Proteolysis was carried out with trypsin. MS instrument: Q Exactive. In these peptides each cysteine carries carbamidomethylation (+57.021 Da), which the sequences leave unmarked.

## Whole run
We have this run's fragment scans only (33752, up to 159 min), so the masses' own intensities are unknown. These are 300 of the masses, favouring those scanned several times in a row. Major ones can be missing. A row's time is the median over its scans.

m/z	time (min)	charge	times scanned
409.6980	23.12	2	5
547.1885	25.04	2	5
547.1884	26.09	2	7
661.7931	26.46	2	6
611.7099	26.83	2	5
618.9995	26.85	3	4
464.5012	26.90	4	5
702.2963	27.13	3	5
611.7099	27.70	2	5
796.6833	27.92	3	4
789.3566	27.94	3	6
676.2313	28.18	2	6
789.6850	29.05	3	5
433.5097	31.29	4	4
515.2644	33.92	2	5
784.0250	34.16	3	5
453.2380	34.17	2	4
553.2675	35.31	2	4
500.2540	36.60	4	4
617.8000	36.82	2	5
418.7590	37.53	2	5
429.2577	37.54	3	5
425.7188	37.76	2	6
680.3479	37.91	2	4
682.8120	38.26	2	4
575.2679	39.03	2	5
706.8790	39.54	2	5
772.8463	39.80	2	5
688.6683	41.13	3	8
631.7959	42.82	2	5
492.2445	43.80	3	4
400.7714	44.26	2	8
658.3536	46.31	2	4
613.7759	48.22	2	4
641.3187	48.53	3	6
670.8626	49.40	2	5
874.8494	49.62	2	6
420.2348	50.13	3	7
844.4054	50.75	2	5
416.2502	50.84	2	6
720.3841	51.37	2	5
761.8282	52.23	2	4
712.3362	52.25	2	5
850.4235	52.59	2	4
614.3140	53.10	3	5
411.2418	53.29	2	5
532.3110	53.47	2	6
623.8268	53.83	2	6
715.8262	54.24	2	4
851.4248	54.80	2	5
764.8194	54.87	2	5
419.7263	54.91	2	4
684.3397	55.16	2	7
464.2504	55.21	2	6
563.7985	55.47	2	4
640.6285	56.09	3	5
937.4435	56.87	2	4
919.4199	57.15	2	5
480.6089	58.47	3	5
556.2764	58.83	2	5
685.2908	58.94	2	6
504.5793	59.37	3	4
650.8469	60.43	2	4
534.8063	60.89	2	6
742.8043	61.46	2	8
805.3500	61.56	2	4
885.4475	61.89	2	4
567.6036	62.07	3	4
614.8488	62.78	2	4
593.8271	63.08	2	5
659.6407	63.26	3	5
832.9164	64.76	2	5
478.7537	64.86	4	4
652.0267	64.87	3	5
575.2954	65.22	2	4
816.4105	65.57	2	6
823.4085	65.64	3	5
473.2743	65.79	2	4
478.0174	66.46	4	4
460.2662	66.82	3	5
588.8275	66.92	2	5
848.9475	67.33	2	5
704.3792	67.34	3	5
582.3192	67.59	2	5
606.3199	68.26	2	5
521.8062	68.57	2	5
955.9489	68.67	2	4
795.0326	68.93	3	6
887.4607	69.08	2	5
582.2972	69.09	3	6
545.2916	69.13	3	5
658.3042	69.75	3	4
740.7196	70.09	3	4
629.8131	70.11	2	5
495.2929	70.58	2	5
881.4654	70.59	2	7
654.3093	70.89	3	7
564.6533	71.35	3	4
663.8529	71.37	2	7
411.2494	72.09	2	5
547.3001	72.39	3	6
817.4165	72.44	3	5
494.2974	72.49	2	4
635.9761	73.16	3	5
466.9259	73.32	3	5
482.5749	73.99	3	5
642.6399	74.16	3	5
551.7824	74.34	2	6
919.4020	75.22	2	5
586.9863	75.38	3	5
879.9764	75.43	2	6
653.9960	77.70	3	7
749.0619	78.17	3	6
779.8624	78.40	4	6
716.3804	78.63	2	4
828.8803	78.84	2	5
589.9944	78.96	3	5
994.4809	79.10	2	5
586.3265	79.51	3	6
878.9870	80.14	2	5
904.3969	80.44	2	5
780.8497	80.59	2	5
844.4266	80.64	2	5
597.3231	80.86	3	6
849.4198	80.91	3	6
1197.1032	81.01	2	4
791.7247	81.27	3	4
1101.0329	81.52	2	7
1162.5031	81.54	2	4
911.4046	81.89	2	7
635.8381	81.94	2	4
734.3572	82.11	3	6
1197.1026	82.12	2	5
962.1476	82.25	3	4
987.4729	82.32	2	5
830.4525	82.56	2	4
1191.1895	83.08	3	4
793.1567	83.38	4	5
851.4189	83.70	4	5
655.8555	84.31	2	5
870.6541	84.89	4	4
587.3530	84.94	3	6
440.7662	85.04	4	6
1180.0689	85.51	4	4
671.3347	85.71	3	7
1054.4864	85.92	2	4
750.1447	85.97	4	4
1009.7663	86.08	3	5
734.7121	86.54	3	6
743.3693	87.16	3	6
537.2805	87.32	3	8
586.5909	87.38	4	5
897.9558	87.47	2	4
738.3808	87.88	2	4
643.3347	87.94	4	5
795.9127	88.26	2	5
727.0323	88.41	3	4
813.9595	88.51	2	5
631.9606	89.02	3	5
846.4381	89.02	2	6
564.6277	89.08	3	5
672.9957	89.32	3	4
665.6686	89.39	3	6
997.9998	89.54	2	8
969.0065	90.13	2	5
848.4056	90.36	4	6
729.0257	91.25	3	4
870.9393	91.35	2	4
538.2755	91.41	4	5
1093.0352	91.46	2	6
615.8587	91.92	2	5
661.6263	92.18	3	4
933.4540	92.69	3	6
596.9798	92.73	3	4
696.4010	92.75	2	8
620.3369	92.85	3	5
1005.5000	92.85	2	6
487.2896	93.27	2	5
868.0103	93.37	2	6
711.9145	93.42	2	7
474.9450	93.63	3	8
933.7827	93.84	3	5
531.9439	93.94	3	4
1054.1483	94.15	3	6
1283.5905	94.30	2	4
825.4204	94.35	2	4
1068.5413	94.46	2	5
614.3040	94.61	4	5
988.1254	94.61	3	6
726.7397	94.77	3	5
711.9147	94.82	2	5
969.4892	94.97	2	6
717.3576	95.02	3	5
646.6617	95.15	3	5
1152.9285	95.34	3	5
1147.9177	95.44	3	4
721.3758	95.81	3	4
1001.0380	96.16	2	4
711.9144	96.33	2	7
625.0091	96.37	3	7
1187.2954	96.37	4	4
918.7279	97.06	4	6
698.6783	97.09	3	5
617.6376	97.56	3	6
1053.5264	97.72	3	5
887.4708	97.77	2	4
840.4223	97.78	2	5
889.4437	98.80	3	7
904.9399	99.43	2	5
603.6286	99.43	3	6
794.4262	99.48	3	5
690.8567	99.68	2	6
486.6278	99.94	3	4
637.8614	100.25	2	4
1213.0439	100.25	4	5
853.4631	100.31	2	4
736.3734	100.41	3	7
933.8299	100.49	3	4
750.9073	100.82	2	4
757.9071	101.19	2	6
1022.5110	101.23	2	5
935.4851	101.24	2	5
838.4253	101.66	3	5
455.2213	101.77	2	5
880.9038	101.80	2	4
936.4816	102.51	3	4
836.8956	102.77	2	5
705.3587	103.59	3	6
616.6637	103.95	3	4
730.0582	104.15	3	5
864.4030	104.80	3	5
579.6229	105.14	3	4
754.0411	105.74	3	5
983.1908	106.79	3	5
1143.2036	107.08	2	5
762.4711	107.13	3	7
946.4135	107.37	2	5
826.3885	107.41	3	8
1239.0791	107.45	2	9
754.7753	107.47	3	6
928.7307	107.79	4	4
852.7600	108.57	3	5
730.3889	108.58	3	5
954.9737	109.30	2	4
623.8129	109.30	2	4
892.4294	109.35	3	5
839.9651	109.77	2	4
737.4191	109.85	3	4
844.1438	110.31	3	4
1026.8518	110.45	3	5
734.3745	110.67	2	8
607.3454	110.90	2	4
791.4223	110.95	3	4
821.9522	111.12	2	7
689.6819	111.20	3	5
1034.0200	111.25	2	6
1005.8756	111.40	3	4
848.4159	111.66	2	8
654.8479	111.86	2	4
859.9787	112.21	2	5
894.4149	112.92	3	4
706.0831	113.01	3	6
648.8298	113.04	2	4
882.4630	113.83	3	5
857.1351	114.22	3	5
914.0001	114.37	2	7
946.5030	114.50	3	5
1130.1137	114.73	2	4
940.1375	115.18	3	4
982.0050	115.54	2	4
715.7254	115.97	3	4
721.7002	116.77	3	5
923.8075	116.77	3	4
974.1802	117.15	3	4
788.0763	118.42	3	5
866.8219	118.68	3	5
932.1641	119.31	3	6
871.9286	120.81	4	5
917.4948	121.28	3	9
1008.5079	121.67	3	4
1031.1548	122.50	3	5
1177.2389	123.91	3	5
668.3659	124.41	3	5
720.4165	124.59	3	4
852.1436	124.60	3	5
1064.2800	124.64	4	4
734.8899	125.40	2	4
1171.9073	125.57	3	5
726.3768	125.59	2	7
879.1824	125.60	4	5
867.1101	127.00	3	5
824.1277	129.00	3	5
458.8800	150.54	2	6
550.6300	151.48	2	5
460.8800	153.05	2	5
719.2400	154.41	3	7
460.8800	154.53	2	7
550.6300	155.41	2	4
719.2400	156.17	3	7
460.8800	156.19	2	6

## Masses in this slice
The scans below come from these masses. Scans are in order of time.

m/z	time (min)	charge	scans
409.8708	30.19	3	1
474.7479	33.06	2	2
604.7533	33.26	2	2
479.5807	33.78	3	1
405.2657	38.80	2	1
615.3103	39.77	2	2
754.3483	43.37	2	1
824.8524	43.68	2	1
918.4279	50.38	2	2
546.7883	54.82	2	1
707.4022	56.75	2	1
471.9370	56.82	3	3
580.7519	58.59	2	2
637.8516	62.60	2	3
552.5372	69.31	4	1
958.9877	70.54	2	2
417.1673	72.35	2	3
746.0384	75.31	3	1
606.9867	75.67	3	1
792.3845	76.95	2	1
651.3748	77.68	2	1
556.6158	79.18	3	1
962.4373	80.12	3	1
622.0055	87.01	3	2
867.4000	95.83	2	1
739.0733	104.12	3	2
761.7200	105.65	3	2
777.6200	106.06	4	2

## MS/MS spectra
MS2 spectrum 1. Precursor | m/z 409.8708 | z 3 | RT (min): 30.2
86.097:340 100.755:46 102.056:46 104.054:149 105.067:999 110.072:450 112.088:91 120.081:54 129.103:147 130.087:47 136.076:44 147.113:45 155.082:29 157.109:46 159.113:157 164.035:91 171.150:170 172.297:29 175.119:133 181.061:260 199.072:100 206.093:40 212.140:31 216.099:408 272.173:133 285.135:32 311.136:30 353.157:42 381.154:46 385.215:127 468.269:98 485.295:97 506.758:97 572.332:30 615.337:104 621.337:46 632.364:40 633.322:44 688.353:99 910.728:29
Fragment matches:
imm H: 110.072
imm R-NH3: 112.088
imm F: 120.081
y1-H2O: 157.109
y1: 175.119
b2-NH3: 199.072
b2: 216.099
y2: 272.173
AGDH internal: 381.154
y6++: 385.215
y4-NH3: 468.269
y4: 485.295
y9++: 506.758
y5-NH3: 615.337
y5: 632.364
Putative peptide: SQAGDHFGRPR
Confidence: near certain

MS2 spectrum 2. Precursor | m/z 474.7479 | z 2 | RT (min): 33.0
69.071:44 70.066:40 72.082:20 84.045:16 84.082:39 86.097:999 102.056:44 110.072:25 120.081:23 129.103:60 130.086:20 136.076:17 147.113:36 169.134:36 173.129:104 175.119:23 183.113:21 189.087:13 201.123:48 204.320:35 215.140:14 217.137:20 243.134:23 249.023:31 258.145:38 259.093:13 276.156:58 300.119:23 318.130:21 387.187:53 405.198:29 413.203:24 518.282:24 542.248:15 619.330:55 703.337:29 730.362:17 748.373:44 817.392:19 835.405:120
Fragment matches:
imm E-H2O: 84.045
imm K-NH3: 84.082
imm L/I: 86.097
imm E: 102.056
y1-H2O: 129.103
y1-NH3: 130.086
y1: 147.113
a2: 173.129
b2-H2O: 183.113
b2: 201.123
TL internal: 215.140
LE internal: 243.134
y2-H2O: 258.145
EE internal: 259.093
y2: 276.156
SET-H2O internal: 300.119
SET internal: 318.130
y3-H2O: 387.187
y3: 405.198
b4-H2O: 413.203
y4: 518.282
y5: 619.330
y6-H2O: 730.362
y6: 748.373
y7-H2O: 817.392
y7: 835.405
Putative peptide: ISETLEEK
Confidence: near certain

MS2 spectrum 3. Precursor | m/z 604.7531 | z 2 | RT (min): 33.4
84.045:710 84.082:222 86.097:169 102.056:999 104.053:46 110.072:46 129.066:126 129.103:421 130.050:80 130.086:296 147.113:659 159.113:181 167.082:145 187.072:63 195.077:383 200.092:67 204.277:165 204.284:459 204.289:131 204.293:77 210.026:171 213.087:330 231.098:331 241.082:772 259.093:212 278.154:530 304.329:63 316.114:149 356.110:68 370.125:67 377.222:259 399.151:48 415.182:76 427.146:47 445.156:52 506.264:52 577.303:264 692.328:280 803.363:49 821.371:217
Fragment matches:
imm E-H2O: 84.045
imm K-NH3: 84.082
a1: 102.056
imm M: 104.053
y1-H2O: 129.103
y1-NH3: 130.086
y1: 147.113
DA internal: 187.072
a2: 231.098
b2-H2O: 241.082
b2: 259.093
y2: 278.154
EDA internal: 316.114
b3-H2O: 370.125
y3: 377.222
DAEV internal: 415.182
EEDA internal: 445.156
y4: 506.264
y5: 577.303
y6: 692.328
y7-H2O: 803.363
y7: 821.371
Putative peptide: EEEEDAEVMK
Confidence: near certain

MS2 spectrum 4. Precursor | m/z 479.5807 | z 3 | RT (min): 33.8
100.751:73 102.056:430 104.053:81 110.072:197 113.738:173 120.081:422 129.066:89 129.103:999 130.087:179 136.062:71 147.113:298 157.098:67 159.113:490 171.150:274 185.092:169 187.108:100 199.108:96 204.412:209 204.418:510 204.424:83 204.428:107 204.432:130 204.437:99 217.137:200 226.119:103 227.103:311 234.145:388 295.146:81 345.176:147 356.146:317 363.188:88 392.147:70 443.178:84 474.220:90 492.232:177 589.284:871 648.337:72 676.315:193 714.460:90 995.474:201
Fragment matches:
imm E: 102.056
imm F: 120.081
b2++: 129.103
y1-NH3: 130.087
y1: 147.113
SP-CO internal: 157.098
SP internal: 185.092
PE-CO internal: 199.108
PE internal: 227.103
y2: 234.145
y5++: 295.146
y3-H2O: 345.176
PEE internal: 356.146
y3: 363.188
FDE internal: 392.147
SPEE internal: 443.178
y4-H2O: 474.220
y4: 492.232
y5: 589.284
b5: 648.337
y6: 676.315
Putative peptide: KKFDELSPEESK
Confidence: near certain

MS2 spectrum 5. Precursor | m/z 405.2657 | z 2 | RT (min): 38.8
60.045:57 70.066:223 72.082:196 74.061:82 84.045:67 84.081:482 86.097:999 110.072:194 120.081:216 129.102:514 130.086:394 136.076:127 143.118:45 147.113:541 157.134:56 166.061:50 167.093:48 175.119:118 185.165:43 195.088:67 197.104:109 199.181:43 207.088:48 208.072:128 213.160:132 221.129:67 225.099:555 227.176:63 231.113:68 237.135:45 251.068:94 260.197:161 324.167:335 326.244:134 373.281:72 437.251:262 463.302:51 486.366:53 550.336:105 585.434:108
Fragment matches:
a1: 60.045
imm V: 72.082
imm K-NH3: 84.081
imm L/I: 86.097
imm H: 110.072
y1-H2O: 129.102
y1-NH3: 130.086
y1: 147.113
VI-CO internal: 185.165
a2: 197.104
IL-CO internal: 199.181
b2-H2O: 207.088
VI internal: 213.160
b2: 225.099
IL internal: 227.176
HV internal: 237.135
y2: 260.197
b3: 324.167
VIL internal: 326.244
y3: 373.281
b4: 437.251
HVIL internal: 463.302
y4: 486.366
b5: 550.336
y5: 585.434
Putative peptide: SHVILLK
Confidence: near certain

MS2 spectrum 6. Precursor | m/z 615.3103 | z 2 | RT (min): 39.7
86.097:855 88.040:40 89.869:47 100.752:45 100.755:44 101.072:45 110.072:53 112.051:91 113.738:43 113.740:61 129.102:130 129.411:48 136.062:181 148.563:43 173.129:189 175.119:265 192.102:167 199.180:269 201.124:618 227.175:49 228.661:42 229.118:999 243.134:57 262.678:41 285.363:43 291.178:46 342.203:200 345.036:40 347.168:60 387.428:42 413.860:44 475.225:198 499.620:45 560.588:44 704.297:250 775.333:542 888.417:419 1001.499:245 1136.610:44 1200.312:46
Fragment matches: no assignments
Putative peptide: none found

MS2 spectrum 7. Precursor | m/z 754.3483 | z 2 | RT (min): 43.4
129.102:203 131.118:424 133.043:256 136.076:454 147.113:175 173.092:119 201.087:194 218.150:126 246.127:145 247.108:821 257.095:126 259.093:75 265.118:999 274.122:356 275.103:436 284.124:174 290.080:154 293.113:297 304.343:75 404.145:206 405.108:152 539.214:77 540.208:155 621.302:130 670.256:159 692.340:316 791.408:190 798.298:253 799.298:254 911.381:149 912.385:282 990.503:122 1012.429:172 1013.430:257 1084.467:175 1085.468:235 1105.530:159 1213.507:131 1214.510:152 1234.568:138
Fragment matches:
y1-H2O: 129.102
imm C(cam): 133.043
y1: 147.113
a2: 246.127
b2: 274.122
y5: 621.302
y6: 692.340
y7: 791.408
y9: 990.503
y10: 1105.530
y11: 1234.568
Putative peptide: ICEDAQVACSNLK
Confidence: near certain

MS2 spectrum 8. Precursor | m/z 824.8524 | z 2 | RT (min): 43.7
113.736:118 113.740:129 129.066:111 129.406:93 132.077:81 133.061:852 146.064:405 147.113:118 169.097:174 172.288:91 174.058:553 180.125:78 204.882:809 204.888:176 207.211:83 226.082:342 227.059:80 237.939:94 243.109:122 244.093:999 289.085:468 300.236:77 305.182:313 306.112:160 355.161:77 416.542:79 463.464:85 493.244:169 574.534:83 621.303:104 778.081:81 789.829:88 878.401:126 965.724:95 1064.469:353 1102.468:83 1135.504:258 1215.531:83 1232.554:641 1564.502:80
Fragment matches:
a1: 146.064
y1: 147.113
b1: 174.058
b2: 289.085
y3: 305.182
PAGE internal: 355.161
y5: 493.244
y6: 621.303
y8: 878.401
y10: 1064.469
y11: 1135.504
y12-NH3: 1215.531
y12: 1232.554
Putative peptide: [Acetyl]-MDQPAGEQEQGMGTK
Confidence: near certain

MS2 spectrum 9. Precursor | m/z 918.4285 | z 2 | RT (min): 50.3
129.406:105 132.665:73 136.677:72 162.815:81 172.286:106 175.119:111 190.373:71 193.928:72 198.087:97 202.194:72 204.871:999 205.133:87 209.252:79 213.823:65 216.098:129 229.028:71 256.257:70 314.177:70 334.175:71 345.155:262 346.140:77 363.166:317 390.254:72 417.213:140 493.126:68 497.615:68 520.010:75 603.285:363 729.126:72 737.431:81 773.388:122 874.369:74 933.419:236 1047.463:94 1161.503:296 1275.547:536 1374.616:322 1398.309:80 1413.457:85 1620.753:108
Fragment matches:
y1: 175.119
b2-H2O: 198.087
b2: 216.098
SFV internal: 334.175
b3-H2O: 345.155
b3-NH3: 346.140
b3: 363.166
y5: 603.285
y7: 773.388
y8: 933.419
y9: 1047.463
y10: 1161.503
y11: 1275.547
y12: 1374.616
y14: 1620.753
Putative peptide: QSFVVNNNCGLGQNER
Confidence: near certain

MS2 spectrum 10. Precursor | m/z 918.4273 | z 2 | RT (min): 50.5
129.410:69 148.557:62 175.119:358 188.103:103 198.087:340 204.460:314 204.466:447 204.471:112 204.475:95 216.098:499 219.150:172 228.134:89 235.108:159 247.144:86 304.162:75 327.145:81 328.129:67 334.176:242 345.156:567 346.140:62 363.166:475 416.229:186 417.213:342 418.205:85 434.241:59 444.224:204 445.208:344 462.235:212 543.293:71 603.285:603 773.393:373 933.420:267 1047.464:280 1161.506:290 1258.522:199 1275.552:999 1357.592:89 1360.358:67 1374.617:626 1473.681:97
Same precursor as scan 9 and at about the same time. The peaks in common include that scan's y1, y5, y7, y8, y9, y10, y11 and y12.
Fragment matches:
y1: 175.119
a2: 188.103
b2-H2O: 198.087
b2: 216.098
FV-CO internal: 219.150
GLG internal: 228.134
SF internal: 235.108
FV internal: 247.144
y2: 304.162
SFV internal: 334.176
b3-H2O: 345.156
b3-NH3: 346.140
b3: 363.166
y3: 418.205
a4: 434.241
b4-H2O: 444.224
b4-NH3: 445.208
b4: 462.235
b5-H2O: 543.293
y5: 603.285
y7: 773.393
y8: 933.420
y9: 1047.464
y10: 1161.506
y11-NH3: 1258.522
y11: 1275.552
y12-NH3: 1357.592
y12: 1374.617
y13: 1473.681
Putative peptide: QSFVVNNNCGLGQNER
Confidence: near certain

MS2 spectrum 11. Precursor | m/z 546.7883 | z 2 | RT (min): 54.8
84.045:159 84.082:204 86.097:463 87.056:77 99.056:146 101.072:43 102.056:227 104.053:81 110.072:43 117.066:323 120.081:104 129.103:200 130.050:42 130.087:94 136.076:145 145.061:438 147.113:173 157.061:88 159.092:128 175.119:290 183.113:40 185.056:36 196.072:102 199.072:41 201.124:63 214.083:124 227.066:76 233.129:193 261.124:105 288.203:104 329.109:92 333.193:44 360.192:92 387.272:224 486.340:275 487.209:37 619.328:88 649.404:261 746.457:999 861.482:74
Fragment matches:
imm L/I: 86.097
a2: 117.066
imm Y: 136.076
b2: 145.061
y1: 175.119
b3-H2O: 214.083
PY-CO internal: 233.129
PY internal: 261.124
y2: 288.203
b4-H2O: 329.109
PYV internal: 360.192
y3: 387.272
y4: 486.340
y5: 649.404
y6: 746.457
y7: 861.482
Putative peptide: GSSDPYVVLR
Confidence: near certain

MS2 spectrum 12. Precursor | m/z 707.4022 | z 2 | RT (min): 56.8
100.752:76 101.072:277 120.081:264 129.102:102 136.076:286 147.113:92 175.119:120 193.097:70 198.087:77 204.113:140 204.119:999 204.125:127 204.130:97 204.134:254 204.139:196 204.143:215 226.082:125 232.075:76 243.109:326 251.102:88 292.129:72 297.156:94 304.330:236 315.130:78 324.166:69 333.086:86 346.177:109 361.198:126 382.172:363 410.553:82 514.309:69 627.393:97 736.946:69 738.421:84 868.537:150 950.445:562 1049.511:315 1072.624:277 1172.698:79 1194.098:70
Fragment matches:
a1: 101.072
imm F: 120.081
y1-H2O: 129.102
y1: 147.113
b2-NH3: 226.082
b2: 243.109
b3-H2O: 324.166
b4-NH3: 382.172
y4: 514.309
y5: 627.393
y6-NH3: 738.421
y7: 868.537
y9: 1072.624
Putative peptide: QNVGFIQLNRPK
Confidence: near certain

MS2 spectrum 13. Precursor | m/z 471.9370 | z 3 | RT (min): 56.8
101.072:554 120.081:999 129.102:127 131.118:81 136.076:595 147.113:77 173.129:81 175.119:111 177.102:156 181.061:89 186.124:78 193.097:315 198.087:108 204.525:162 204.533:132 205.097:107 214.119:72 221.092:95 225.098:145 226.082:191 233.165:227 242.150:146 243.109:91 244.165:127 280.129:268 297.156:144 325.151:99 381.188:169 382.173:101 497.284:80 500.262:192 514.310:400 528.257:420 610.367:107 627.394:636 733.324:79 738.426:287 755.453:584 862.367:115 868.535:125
Same neutral mass as scan 12, at another charge and at about the same time. Recurring here: that scan's b2, y1, y4, y5 and y7.
Fragment matches:
a1: 101.072
imm F: 120.081
y1-H2O: 129.102
y1: 147.113
GF-CO internal: 177.102
NV-CO internal: 186.124
GF internal: 205.097
NV internal: 214.119
b2-H2O: 225.098
b2-NH3: 226.082
IQ internal: 242.150
b2: 243.109
y2: 244.165
b3-NH3: 325.151
b4-H2O: 381.188
b4-NH3: 382.173
y4-NH3: 497.284
y4: 514.310
b5-H2O: 528.257
y5-NH3: 610.367
y5: 627.394
y6-NH3: 738.426
y6: 755.453
y7: 868.535
Putative peptide: QNVGFIQLNRPK
Confidence: near certain

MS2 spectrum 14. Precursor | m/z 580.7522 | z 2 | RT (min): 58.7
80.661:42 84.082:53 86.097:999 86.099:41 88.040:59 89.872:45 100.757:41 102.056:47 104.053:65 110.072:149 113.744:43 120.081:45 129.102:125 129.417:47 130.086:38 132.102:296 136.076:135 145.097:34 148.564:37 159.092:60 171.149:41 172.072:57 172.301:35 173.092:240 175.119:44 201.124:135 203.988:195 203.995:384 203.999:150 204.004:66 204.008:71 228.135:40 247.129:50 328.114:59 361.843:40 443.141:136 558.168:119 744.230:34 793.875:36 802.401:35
Fragment matches:
imm L/I: 86.097
imm D: 88.040
y1: 132.102
a2: 145.097
b2: 173.092
y2: 247.129
PDD internal: 328.114
PDDD internal: 443.141
PDDDD internal: 558.168
Putative peptide: TALPDDDDADL
Confidence: toss-up

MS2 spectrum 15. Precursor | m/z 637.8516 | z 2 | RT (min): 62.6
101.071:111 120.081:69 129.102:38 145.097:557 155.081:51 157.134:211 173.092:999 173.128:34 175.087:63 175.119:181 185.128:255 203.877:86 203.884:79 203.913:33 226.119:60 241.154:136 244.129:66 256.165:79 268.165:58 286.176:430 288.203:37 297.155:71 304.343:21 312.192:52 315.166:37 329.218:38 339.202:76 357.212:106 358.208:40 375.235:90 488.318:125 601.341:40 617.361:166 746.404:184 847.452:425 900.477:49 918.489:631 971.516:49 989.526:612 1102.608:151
Fragment matches:
a2: 145.097
b2-H2O: 155.081
AL-CO internal: 157.134
b2: 173.092
y1: 175.119
AL internal: 185.128
AAT-H2O internal: 226.119
AAT internal: 244.129
ALA internal: 256.165
b3-H2O: 268.165
b3: 286.176
y2: 288.203
a4: 329.218
b4-H2O: 339.202
b4: 357.212
y3-NH3: 358.208
y3: 375.235
y4: 488.318
y5: 617.361
y6: 746.404
y7: 847.452
y8: 918.489
y9-H2O: 971.516
y9: 989.526
y10: 1102.608
Putative peptide: TALAATEELSIR
Confidence: near certain

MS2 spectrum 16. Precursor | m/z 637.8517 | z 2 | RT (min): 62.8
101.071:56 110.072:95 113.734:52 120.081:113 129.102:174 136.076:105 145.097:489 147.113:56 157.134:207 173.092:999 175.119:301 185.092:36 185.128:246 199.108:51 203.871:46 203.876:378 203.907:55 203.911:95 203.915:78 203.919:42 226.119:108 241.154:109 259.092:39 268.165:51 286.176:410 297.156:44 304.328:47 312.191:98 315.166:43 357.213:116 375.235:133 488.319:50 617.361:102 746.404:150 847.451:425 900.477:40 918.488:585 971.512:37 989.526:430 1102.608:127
Same precursor as scan 15 and at about the same time. Shared peaks include scan 15's y3, y4, y5, y6, y7, y8, y9 and y10.
Fragment matches:
a2: 145.097
AL-CO internal: 157.134
b2: 173.092
y1: 175.119
AL internal: 185.128
EE internal: 259.092
b3-H2O: 268.165
b3: 286.176
b4: 357.213
y3: 375.235
y4: 488.319
y5: 617.361
y6: 746.404
y7: 847.451
y8: 918.488
y9-H2O: 971.512
y9: 989.526
y10: 1102.608
Putative peptide: TALAATEELSIR
Confidence: near certain

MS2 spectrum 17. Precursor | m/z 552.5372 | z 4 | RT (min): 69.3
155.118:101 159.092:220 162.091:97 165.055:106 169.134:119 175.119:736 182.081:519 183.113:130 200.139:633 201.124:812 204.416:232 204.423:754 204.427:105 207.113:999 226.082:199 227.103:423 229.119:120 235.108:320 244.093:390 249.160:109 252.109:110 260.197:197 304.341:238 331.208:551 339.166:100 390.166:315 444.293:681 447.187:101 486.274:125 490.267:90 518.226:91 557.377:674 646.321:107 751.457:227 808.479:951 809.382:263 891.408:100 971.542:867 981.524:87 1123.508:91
Fragment matches:
y1: 175.119
a2: 207.113
EN-H2O internal: 226.082
PE internal: 227.103
b2: 235.108
EN internal: 244.093
GGH internal: 252.109
y3: 331.208
PEY internal: 390.166
y4: 444.293
PEYG internal: 447.187
y9++: 486.274
PEYGA internal: 518.226
y5: 557.377
y7: 751.457
y8: 808.479
b7: 809.382
y9: 971.542
b10: 1123.508
Putative peptide: SFKPEYGAENIYGGHLLGVR
Confidence: near certain

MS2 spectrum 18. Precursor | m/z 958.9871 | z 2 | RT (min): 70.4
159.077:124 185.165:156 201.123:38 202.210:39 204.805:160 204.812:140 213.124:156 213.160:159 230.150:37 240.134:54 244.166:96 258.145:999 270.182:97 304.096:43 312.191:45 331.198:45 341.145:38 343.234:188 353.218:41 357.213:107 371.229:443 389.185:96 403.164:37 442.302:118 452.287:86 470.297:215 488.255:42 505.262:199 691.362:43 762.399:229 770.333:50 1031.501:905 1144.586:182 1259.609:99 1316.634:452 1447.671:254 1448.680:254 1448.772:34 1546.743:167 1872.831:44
Fragment matches:
b2: 159.077
VI-CO internal: 185.165
VI internal: 213.160
a3: 230.150
b3-H2O: 240.134
y2: 244.166
b3: 258.145
GVI internal: 270.182
MGD internal: 304.096
y3: 331.198
PGDA internal: 341.145
a4: 343.234
b4-H2O: 353.218
b4: 371.229
VMGD internal: 403.164
a5: 442.302
b5-H2O: 452.287
b5: 470.297
y5: 505.262
y7: 691.362
y8: 762.399
y11: 1031.501
y12: 1144.586
y13: 1259.609
y14: 1316.634
y15: 1447.671
y15 13C: 1448.680
y16: 1546.743
Putative peptide: TGVIVMGDLPGDASVSSSPK
Confidence: near certain

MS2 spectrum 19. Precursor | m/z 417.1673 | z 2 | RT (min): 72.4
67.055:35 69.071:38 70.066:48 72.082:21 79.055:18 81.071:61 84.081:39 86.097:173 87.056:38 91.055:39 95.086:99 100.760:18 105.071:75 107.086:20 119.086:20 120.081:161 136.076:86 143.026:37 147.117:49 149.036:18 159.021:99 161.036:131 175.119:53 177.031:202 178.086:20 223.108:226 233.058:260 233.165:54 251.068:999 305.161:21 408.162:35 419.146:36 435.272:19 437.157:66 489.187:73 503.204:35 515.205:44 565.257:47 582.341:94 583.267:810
Fragment matches: no assignments
Putative peptide: unassigned

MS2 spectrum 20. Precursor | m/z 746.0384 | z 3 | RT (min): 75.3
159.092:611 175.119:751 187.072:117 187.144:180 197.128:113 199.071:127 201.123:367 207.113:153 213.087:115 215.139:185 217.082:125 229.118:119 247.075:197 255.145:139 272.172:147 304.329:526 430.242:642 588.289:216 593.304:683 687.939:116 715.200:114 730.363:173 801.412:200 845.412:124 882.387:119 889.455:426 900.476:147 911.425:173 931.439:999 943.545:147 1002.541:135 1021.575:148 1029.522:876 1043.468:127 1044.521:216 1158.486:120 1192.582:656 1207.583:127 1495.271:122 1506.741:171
Fragment matches:
y1: 175.119
a2: 187.144
b2-H2O: 197.128
IS internal: 201.123
y4-NH3++: 207.113
b2: 215.139
DL internal: 229.118
y2-NH3: 255.145
y2: 272.172
y4: 430.242
y5: 593.304
y6: 730.363
b7: 801.412
b8: 900.476
y8: 931.439
b9: 1029.522
y9: 1044.521
b10: 1192.582
y10: 1207.583
b13: 1506.741
Putative peptide: TISRDDLVEYISNHYSAPR
Confidence: near certain

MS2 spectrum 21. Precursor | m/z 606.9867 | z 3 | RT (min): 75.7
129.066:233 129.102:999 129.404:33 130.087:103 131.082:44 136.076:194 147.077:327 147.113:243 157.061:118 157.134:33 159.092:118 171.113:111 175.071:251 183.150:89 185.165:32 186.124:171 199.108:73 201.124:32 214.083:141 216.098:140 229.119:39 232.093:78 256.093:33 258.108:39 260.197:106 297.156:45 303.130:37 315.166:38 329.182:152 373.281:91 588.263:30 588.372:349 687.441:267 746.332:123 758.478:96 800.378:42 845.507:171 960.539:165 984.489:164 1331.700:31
Fragment matches:
GA internal: 129.066
y1-H2O: 129.102
y1-NH3: 130.087
a2: 147.077
y1: 147.113
b2-H2O: 157.061
AV internal: 171.113
b2: 175.071
GK internal: 186.124
ID-CO internal: 201.124
b3-H2O: 214.083
SQ internal: 216.098
ID internal: 229.119
b3: 232.093
y2: 260.197
GKE-H2O internal: 297.156
b4: 303.130
GKE internal: 315.166
SQL internal: 329.182
y3: 373.281
y5: 588.372
y6: 687.441
b8: 746.332
y7: 758.478
y8: 845.507
y9: 960.539
y12: 1331.700
Putative peptide: SSGAGKEEIDSAVSQLLK
Confidence: near certain

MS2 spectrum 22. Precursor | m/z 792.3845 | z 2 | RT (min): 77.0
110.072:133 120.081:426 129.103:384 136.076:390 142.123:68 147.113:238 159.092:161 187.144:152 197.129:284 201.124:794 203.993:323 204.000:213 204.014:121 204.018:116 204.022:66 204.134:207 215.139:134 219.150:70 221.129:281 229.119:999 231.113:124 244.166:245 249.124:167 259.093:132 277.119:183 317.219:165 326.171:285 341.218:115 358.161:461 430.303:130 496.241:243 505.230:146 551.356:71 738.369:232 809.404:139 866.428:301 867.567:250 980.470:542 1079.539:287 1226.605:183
Fragment matches:
imm F: 120.081
y1-H2O: 129.103
y1: 147.113
a2: 201.124
b2: 229.119
EF-CO internal: 249.124
EE internal: 259.093
EF internal: 277.119
b3: 358.161
y4: 496.241
b4: 505.230
y6: 738.369
y7: 809.404
y8: 866.428
y9: 980.470
y10: 1079.539
y11: 1226.605
Putative peptide: VEEFVNGALESFDK
Confidence: near certain

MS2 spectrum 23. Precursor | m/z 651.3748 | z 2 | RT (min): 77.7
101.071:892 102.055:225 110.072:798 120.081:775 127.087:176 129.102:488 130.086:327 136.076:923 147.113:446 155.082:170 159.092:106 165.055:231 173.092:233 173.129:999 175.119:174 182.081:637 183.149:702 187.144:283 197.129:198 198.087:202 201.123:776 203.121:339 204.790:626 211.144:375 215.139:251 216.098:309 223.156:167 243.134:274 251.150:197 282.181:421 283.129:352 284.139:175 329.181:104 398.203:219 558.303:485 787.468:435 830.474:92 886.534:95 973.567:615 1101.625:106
Fragment matches:
imm Q: 101.071
imm E: 102.055
a2: 173.129
y1: 175.119
b2: 201.123
b3: 329.181
b4-H2O: 398.203
y7: 886.534
y8: 973.567
y9: 1101.625
Putative peptide: LSQSLVELEKR
Confidence: very likely

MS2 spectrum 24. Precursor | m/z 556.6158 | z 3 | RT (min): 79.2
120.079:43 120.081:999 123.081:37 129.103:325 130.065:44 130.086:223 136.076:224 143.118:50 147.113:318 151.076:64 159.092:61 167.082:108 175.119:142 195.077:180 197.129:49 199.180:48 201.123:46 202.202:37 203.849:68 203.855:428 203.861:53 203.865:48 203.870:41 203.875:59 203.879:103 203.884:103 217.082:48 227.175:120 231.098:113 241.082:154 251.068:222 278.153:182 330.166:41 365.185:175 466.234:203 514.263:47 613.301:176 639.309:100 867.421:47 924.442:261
Fragment matches:
imm F: 120.081
y1-H2O: 129.103
y1-NH3: 130.086
y1: 147.113
a2: 231.098
b2-H2O: 241.082
y2: 278.153
y3: 365.185
y4: 466.234
ERLD internal: 514.263
y5: 613.301
b5-H2O: 639.309
b7-H2O: 867.421
b8-H2O: 924.442
Putative peptide: EEIERLDGLFTSMK
Confidence: very likely

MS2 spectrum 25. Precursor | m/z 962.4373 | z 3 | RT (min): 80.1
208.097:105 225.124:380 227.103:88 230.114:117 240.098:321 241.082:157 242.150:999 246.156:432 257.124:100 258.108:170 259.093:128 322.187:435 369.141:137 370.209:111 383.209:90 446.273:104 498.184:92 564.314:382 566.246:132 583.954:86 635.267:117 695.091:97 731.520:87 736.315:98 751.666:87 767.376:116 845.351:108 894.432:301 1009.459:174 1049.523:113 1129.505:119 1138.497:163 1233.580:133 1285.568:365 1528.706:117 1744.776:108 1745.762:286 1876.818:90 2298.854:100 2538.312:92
Fragment matches:
b2-NH3: 225.124
EP internal: 227.103
QE-CO internal: 230.114
QE-H2O internal: 240.098
EE-H2O internal: 241.082
b2: 242.150
QQ internal: 257.124
QE internal: 258.108
EE internal: 259.093
y2: 322.187
b3: 370.209
PVW internal: 383.209
y4: 564.314
y7: 894.432
y8: 1009.459
y18++: 1129.505
y9: 1138.497
y10: 1285.568
y14: 1744.776
Putative peptide: IQQEEPVWMSEDKFEDQSDIEFR
Confidence: near certain

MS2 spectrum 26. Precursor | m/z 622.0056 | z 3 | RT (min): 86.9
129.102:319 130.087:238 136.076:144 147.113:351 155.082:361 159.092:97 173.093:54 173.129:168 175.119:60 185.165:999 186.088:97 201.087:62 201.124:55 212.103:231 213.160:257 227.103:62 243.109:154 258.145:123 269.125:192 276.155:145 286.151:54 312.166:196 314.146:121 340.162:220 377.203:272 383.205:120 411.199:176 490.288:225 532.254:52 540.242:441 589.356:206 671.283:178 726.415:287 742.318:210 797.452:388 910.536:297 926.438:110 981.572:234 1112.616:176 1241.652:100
Fragment matches:
y1-H2O: 129.102
y1-NH3: 130.087
y1: 147.113
PG internal: 155.082
AE-CO internal: 173.093
a2: 185.165
GGA internal: 186.088
AE internal: 201.087
PGG internal: 212.103
b2: 213.160
GGGA internal: 243.109
y2-H2O: 258.145
PGGG internal: 269.125
y2: 276.155
PGGGA internal: 340.162
y3: 377.203
PGGGAA internal: 411.199
y4: 490.288
y5: 589.356
y6: 726.415
y7: 797.452
y8: 910.536
y9: 981.572
y10: 1112.616
y11: 1241.652
Putative peptide: LVPGGGAAEMALAHVLTEK
Confidence: near certain

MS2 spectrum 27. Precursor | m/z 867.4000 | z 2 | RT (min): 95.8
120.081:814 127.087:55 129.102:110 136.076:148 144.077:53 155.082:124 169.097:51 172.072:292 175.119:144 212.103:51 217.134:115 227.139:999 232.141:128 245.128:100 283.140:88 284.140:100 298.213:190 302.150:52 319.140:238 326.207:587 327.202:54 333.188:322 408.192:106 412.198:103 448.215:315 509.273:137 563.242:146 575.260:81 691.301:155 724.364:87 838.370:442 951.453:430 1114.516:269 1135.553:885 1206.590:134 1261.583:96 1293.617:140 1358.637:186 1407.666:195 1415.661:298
Fragment matches:
imm F: 120.081
GP-CO internal: 127.087
imm Y: 136.076
a2: 144.077
GP internal: 155.082
b2: 172.072
y1: 175.119
PF-CO internal: 217.134
y2: 232.141
PF internal: 245.128
FGP internal: 302.150
b3: 319.140
PFY internal: 408.192
y4: 448.215
y5: 563.242
y6: 691.301
y7: 838.370
y8: 951.453
y9: 1114.516
y10: 1261.583
y11: 1358.637
y12: 1415.661
Putative peptide: NGFGPFYLFQDSEGR
Confidence: near certain

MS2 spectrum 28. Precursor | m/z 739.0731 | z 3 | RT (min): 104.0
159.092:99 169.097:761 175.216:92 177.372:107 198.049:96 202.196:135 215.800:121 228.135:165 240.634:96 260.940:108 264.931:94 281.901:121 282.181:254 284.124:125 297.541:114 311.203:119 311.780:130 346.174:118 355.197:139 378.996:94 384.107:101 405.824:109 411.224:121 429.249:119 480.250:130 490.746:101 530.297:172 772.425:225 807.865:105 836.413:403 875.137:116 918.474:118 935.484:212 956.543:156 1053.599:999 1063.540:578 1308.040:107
Fragment matches:
VAG internal: 228.135
PAL internal: 282.181
PEG internal: 284.124
y3: 411.224
PALF internal: 429.249
PALFT internal: 530.297
y6: 772.425
b9: 836.413
b10: 935.484
y8: 956.543
y9: 1053.599
b12: 1063.540
Putative peptide: GPGLEPEGVVAGVPALFTIYTK
Confidence: very likely

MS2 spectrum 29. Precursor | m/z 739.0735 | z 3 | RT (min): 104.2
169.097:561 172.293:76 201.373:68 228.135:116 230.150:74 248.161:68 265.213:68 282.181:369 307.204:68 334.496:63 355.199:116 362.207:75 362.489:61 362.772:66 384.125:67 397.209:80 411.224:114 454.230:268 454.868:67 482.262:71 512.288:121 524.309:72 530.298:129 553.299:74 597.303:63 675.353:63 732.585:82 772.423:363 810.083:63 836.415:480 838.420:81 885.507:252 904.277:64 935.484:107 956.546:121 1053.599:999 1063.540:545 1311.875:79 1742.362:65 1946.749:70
The same precursor as scan 28 and at about the same time. Shared peaks include that scan's b9, b10, b12, y3, y6, y8 and y9.
Fragment matches:
PA internal: 169.097
VAG internal: 228.135
y2-H2O: 230.150
y2: 248.161
PAL internal: 282.181
LFT internal: 362.207
PGLE internal: 397.209
y3: 411.224
b5: 454.230
PEGVV internal: 482.262
y4: 524.309
PALFT internal: 530.298
PEGVVA internal: 553.299
y6: 772.423
b9: 836.415
y7: 885.507
b10: 935.484
y8: 956.546
y9: 1053.599
b12: 1063.540
Putative peptide: GPGLEPEGVVAGVPALFTIYTK
Confidence: near certain

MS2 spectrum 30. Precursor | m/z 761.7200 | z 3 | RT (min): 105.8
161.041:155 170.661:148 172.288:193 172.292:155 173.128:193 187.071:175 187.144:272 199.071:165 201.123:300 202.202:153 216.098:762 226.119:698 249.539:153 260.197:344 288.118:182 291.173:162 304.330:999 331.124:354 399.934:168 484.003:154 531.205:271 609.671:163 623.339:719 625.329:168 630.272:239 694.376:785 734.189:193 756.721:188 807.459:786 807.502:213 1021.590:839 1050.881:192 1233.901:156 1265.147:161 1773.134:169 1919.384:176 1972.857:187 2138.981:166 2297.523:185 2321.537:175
Fragment matches: no assignments
Putative peptide: unknown

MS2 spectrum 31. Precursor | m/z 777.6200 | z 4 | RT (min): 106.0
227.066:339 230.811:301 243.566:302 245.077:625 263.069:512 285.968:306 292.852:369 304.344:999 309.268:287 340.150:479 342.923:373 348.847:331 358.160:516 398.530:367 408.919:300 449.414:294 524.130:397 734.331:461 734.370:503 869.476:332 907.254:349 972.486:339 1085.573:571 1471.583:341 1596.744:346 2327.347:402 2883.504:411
Fragment matches:
b2-H2O: 227.066
b2: 245.077
b3-H2O: 340.150
b3: 358.160
y8: 972.486
y9: 1085.573
Putative peptide: EDLMDM[Oxidation]FSVHTVEEIVELQDAHQVFK with an M+2 precursor
Confidence: toss-up
Not ruled out: EDLM[Oxidation]DMFSVHTVEEIVELQDAHQVFK with an M+2 precursor [long shot]

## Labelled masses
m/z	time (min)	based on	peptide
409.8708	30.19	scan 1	SQAGDHFGRPR
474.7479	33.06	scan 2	ISETLEEK
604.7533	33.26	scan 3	EEEEDAEVMK
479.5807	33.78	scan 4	KKFDELSPEESK
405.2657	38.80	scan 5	SHVILLK
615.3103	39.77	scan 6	unknown
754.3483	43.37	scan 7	ICEDAQVACSNLK
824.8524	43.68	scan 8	[Acetyl]-MDQPAGEQEQGMGTK
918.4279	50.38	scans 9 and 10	QSFVVNNNCGLGQNER
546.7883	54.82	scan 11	GSSDPYVVLR
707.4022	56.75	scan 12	QNVGFIQLNRPK
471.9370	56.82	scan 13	QNVGFIQLNRPK
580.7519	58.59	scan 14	TALPDDDDADL (only a guess)
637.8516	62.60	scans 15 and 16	TALAATEELSIR
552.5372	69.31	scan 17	SFKPEYGAENIYGGHLLGVR
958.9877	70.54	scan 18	TGVIVMGDLPGDASVSSSPK
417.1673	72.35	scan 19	unknown
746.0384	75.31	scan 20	TISRDDLVEYISNHYSAPR
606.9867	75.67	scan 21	SSGAGKEEIDSAVSQLLK
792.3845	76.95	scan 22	VEEFVNGALESFDK
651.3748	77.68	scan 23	LSQSLVELEKR
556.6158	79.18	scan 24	EEIERLDGLFTSMK
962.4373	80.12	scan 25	IQQEEPVWMSEDKFEDQSDIEFR
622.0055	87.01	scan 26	LVPGGGAAEMALAHVLTEK
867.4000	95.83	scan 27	NGFGPFYLFQDSEGR
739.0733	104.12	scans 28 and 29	GPGLEPEGVVAGVPALFTIYTK
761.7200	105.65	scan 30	unknown
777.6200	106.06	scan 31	EDLMDM[Oxidation]FSVHTVEEIVELQDAHQVFK with an M+2 precursor (only a guess)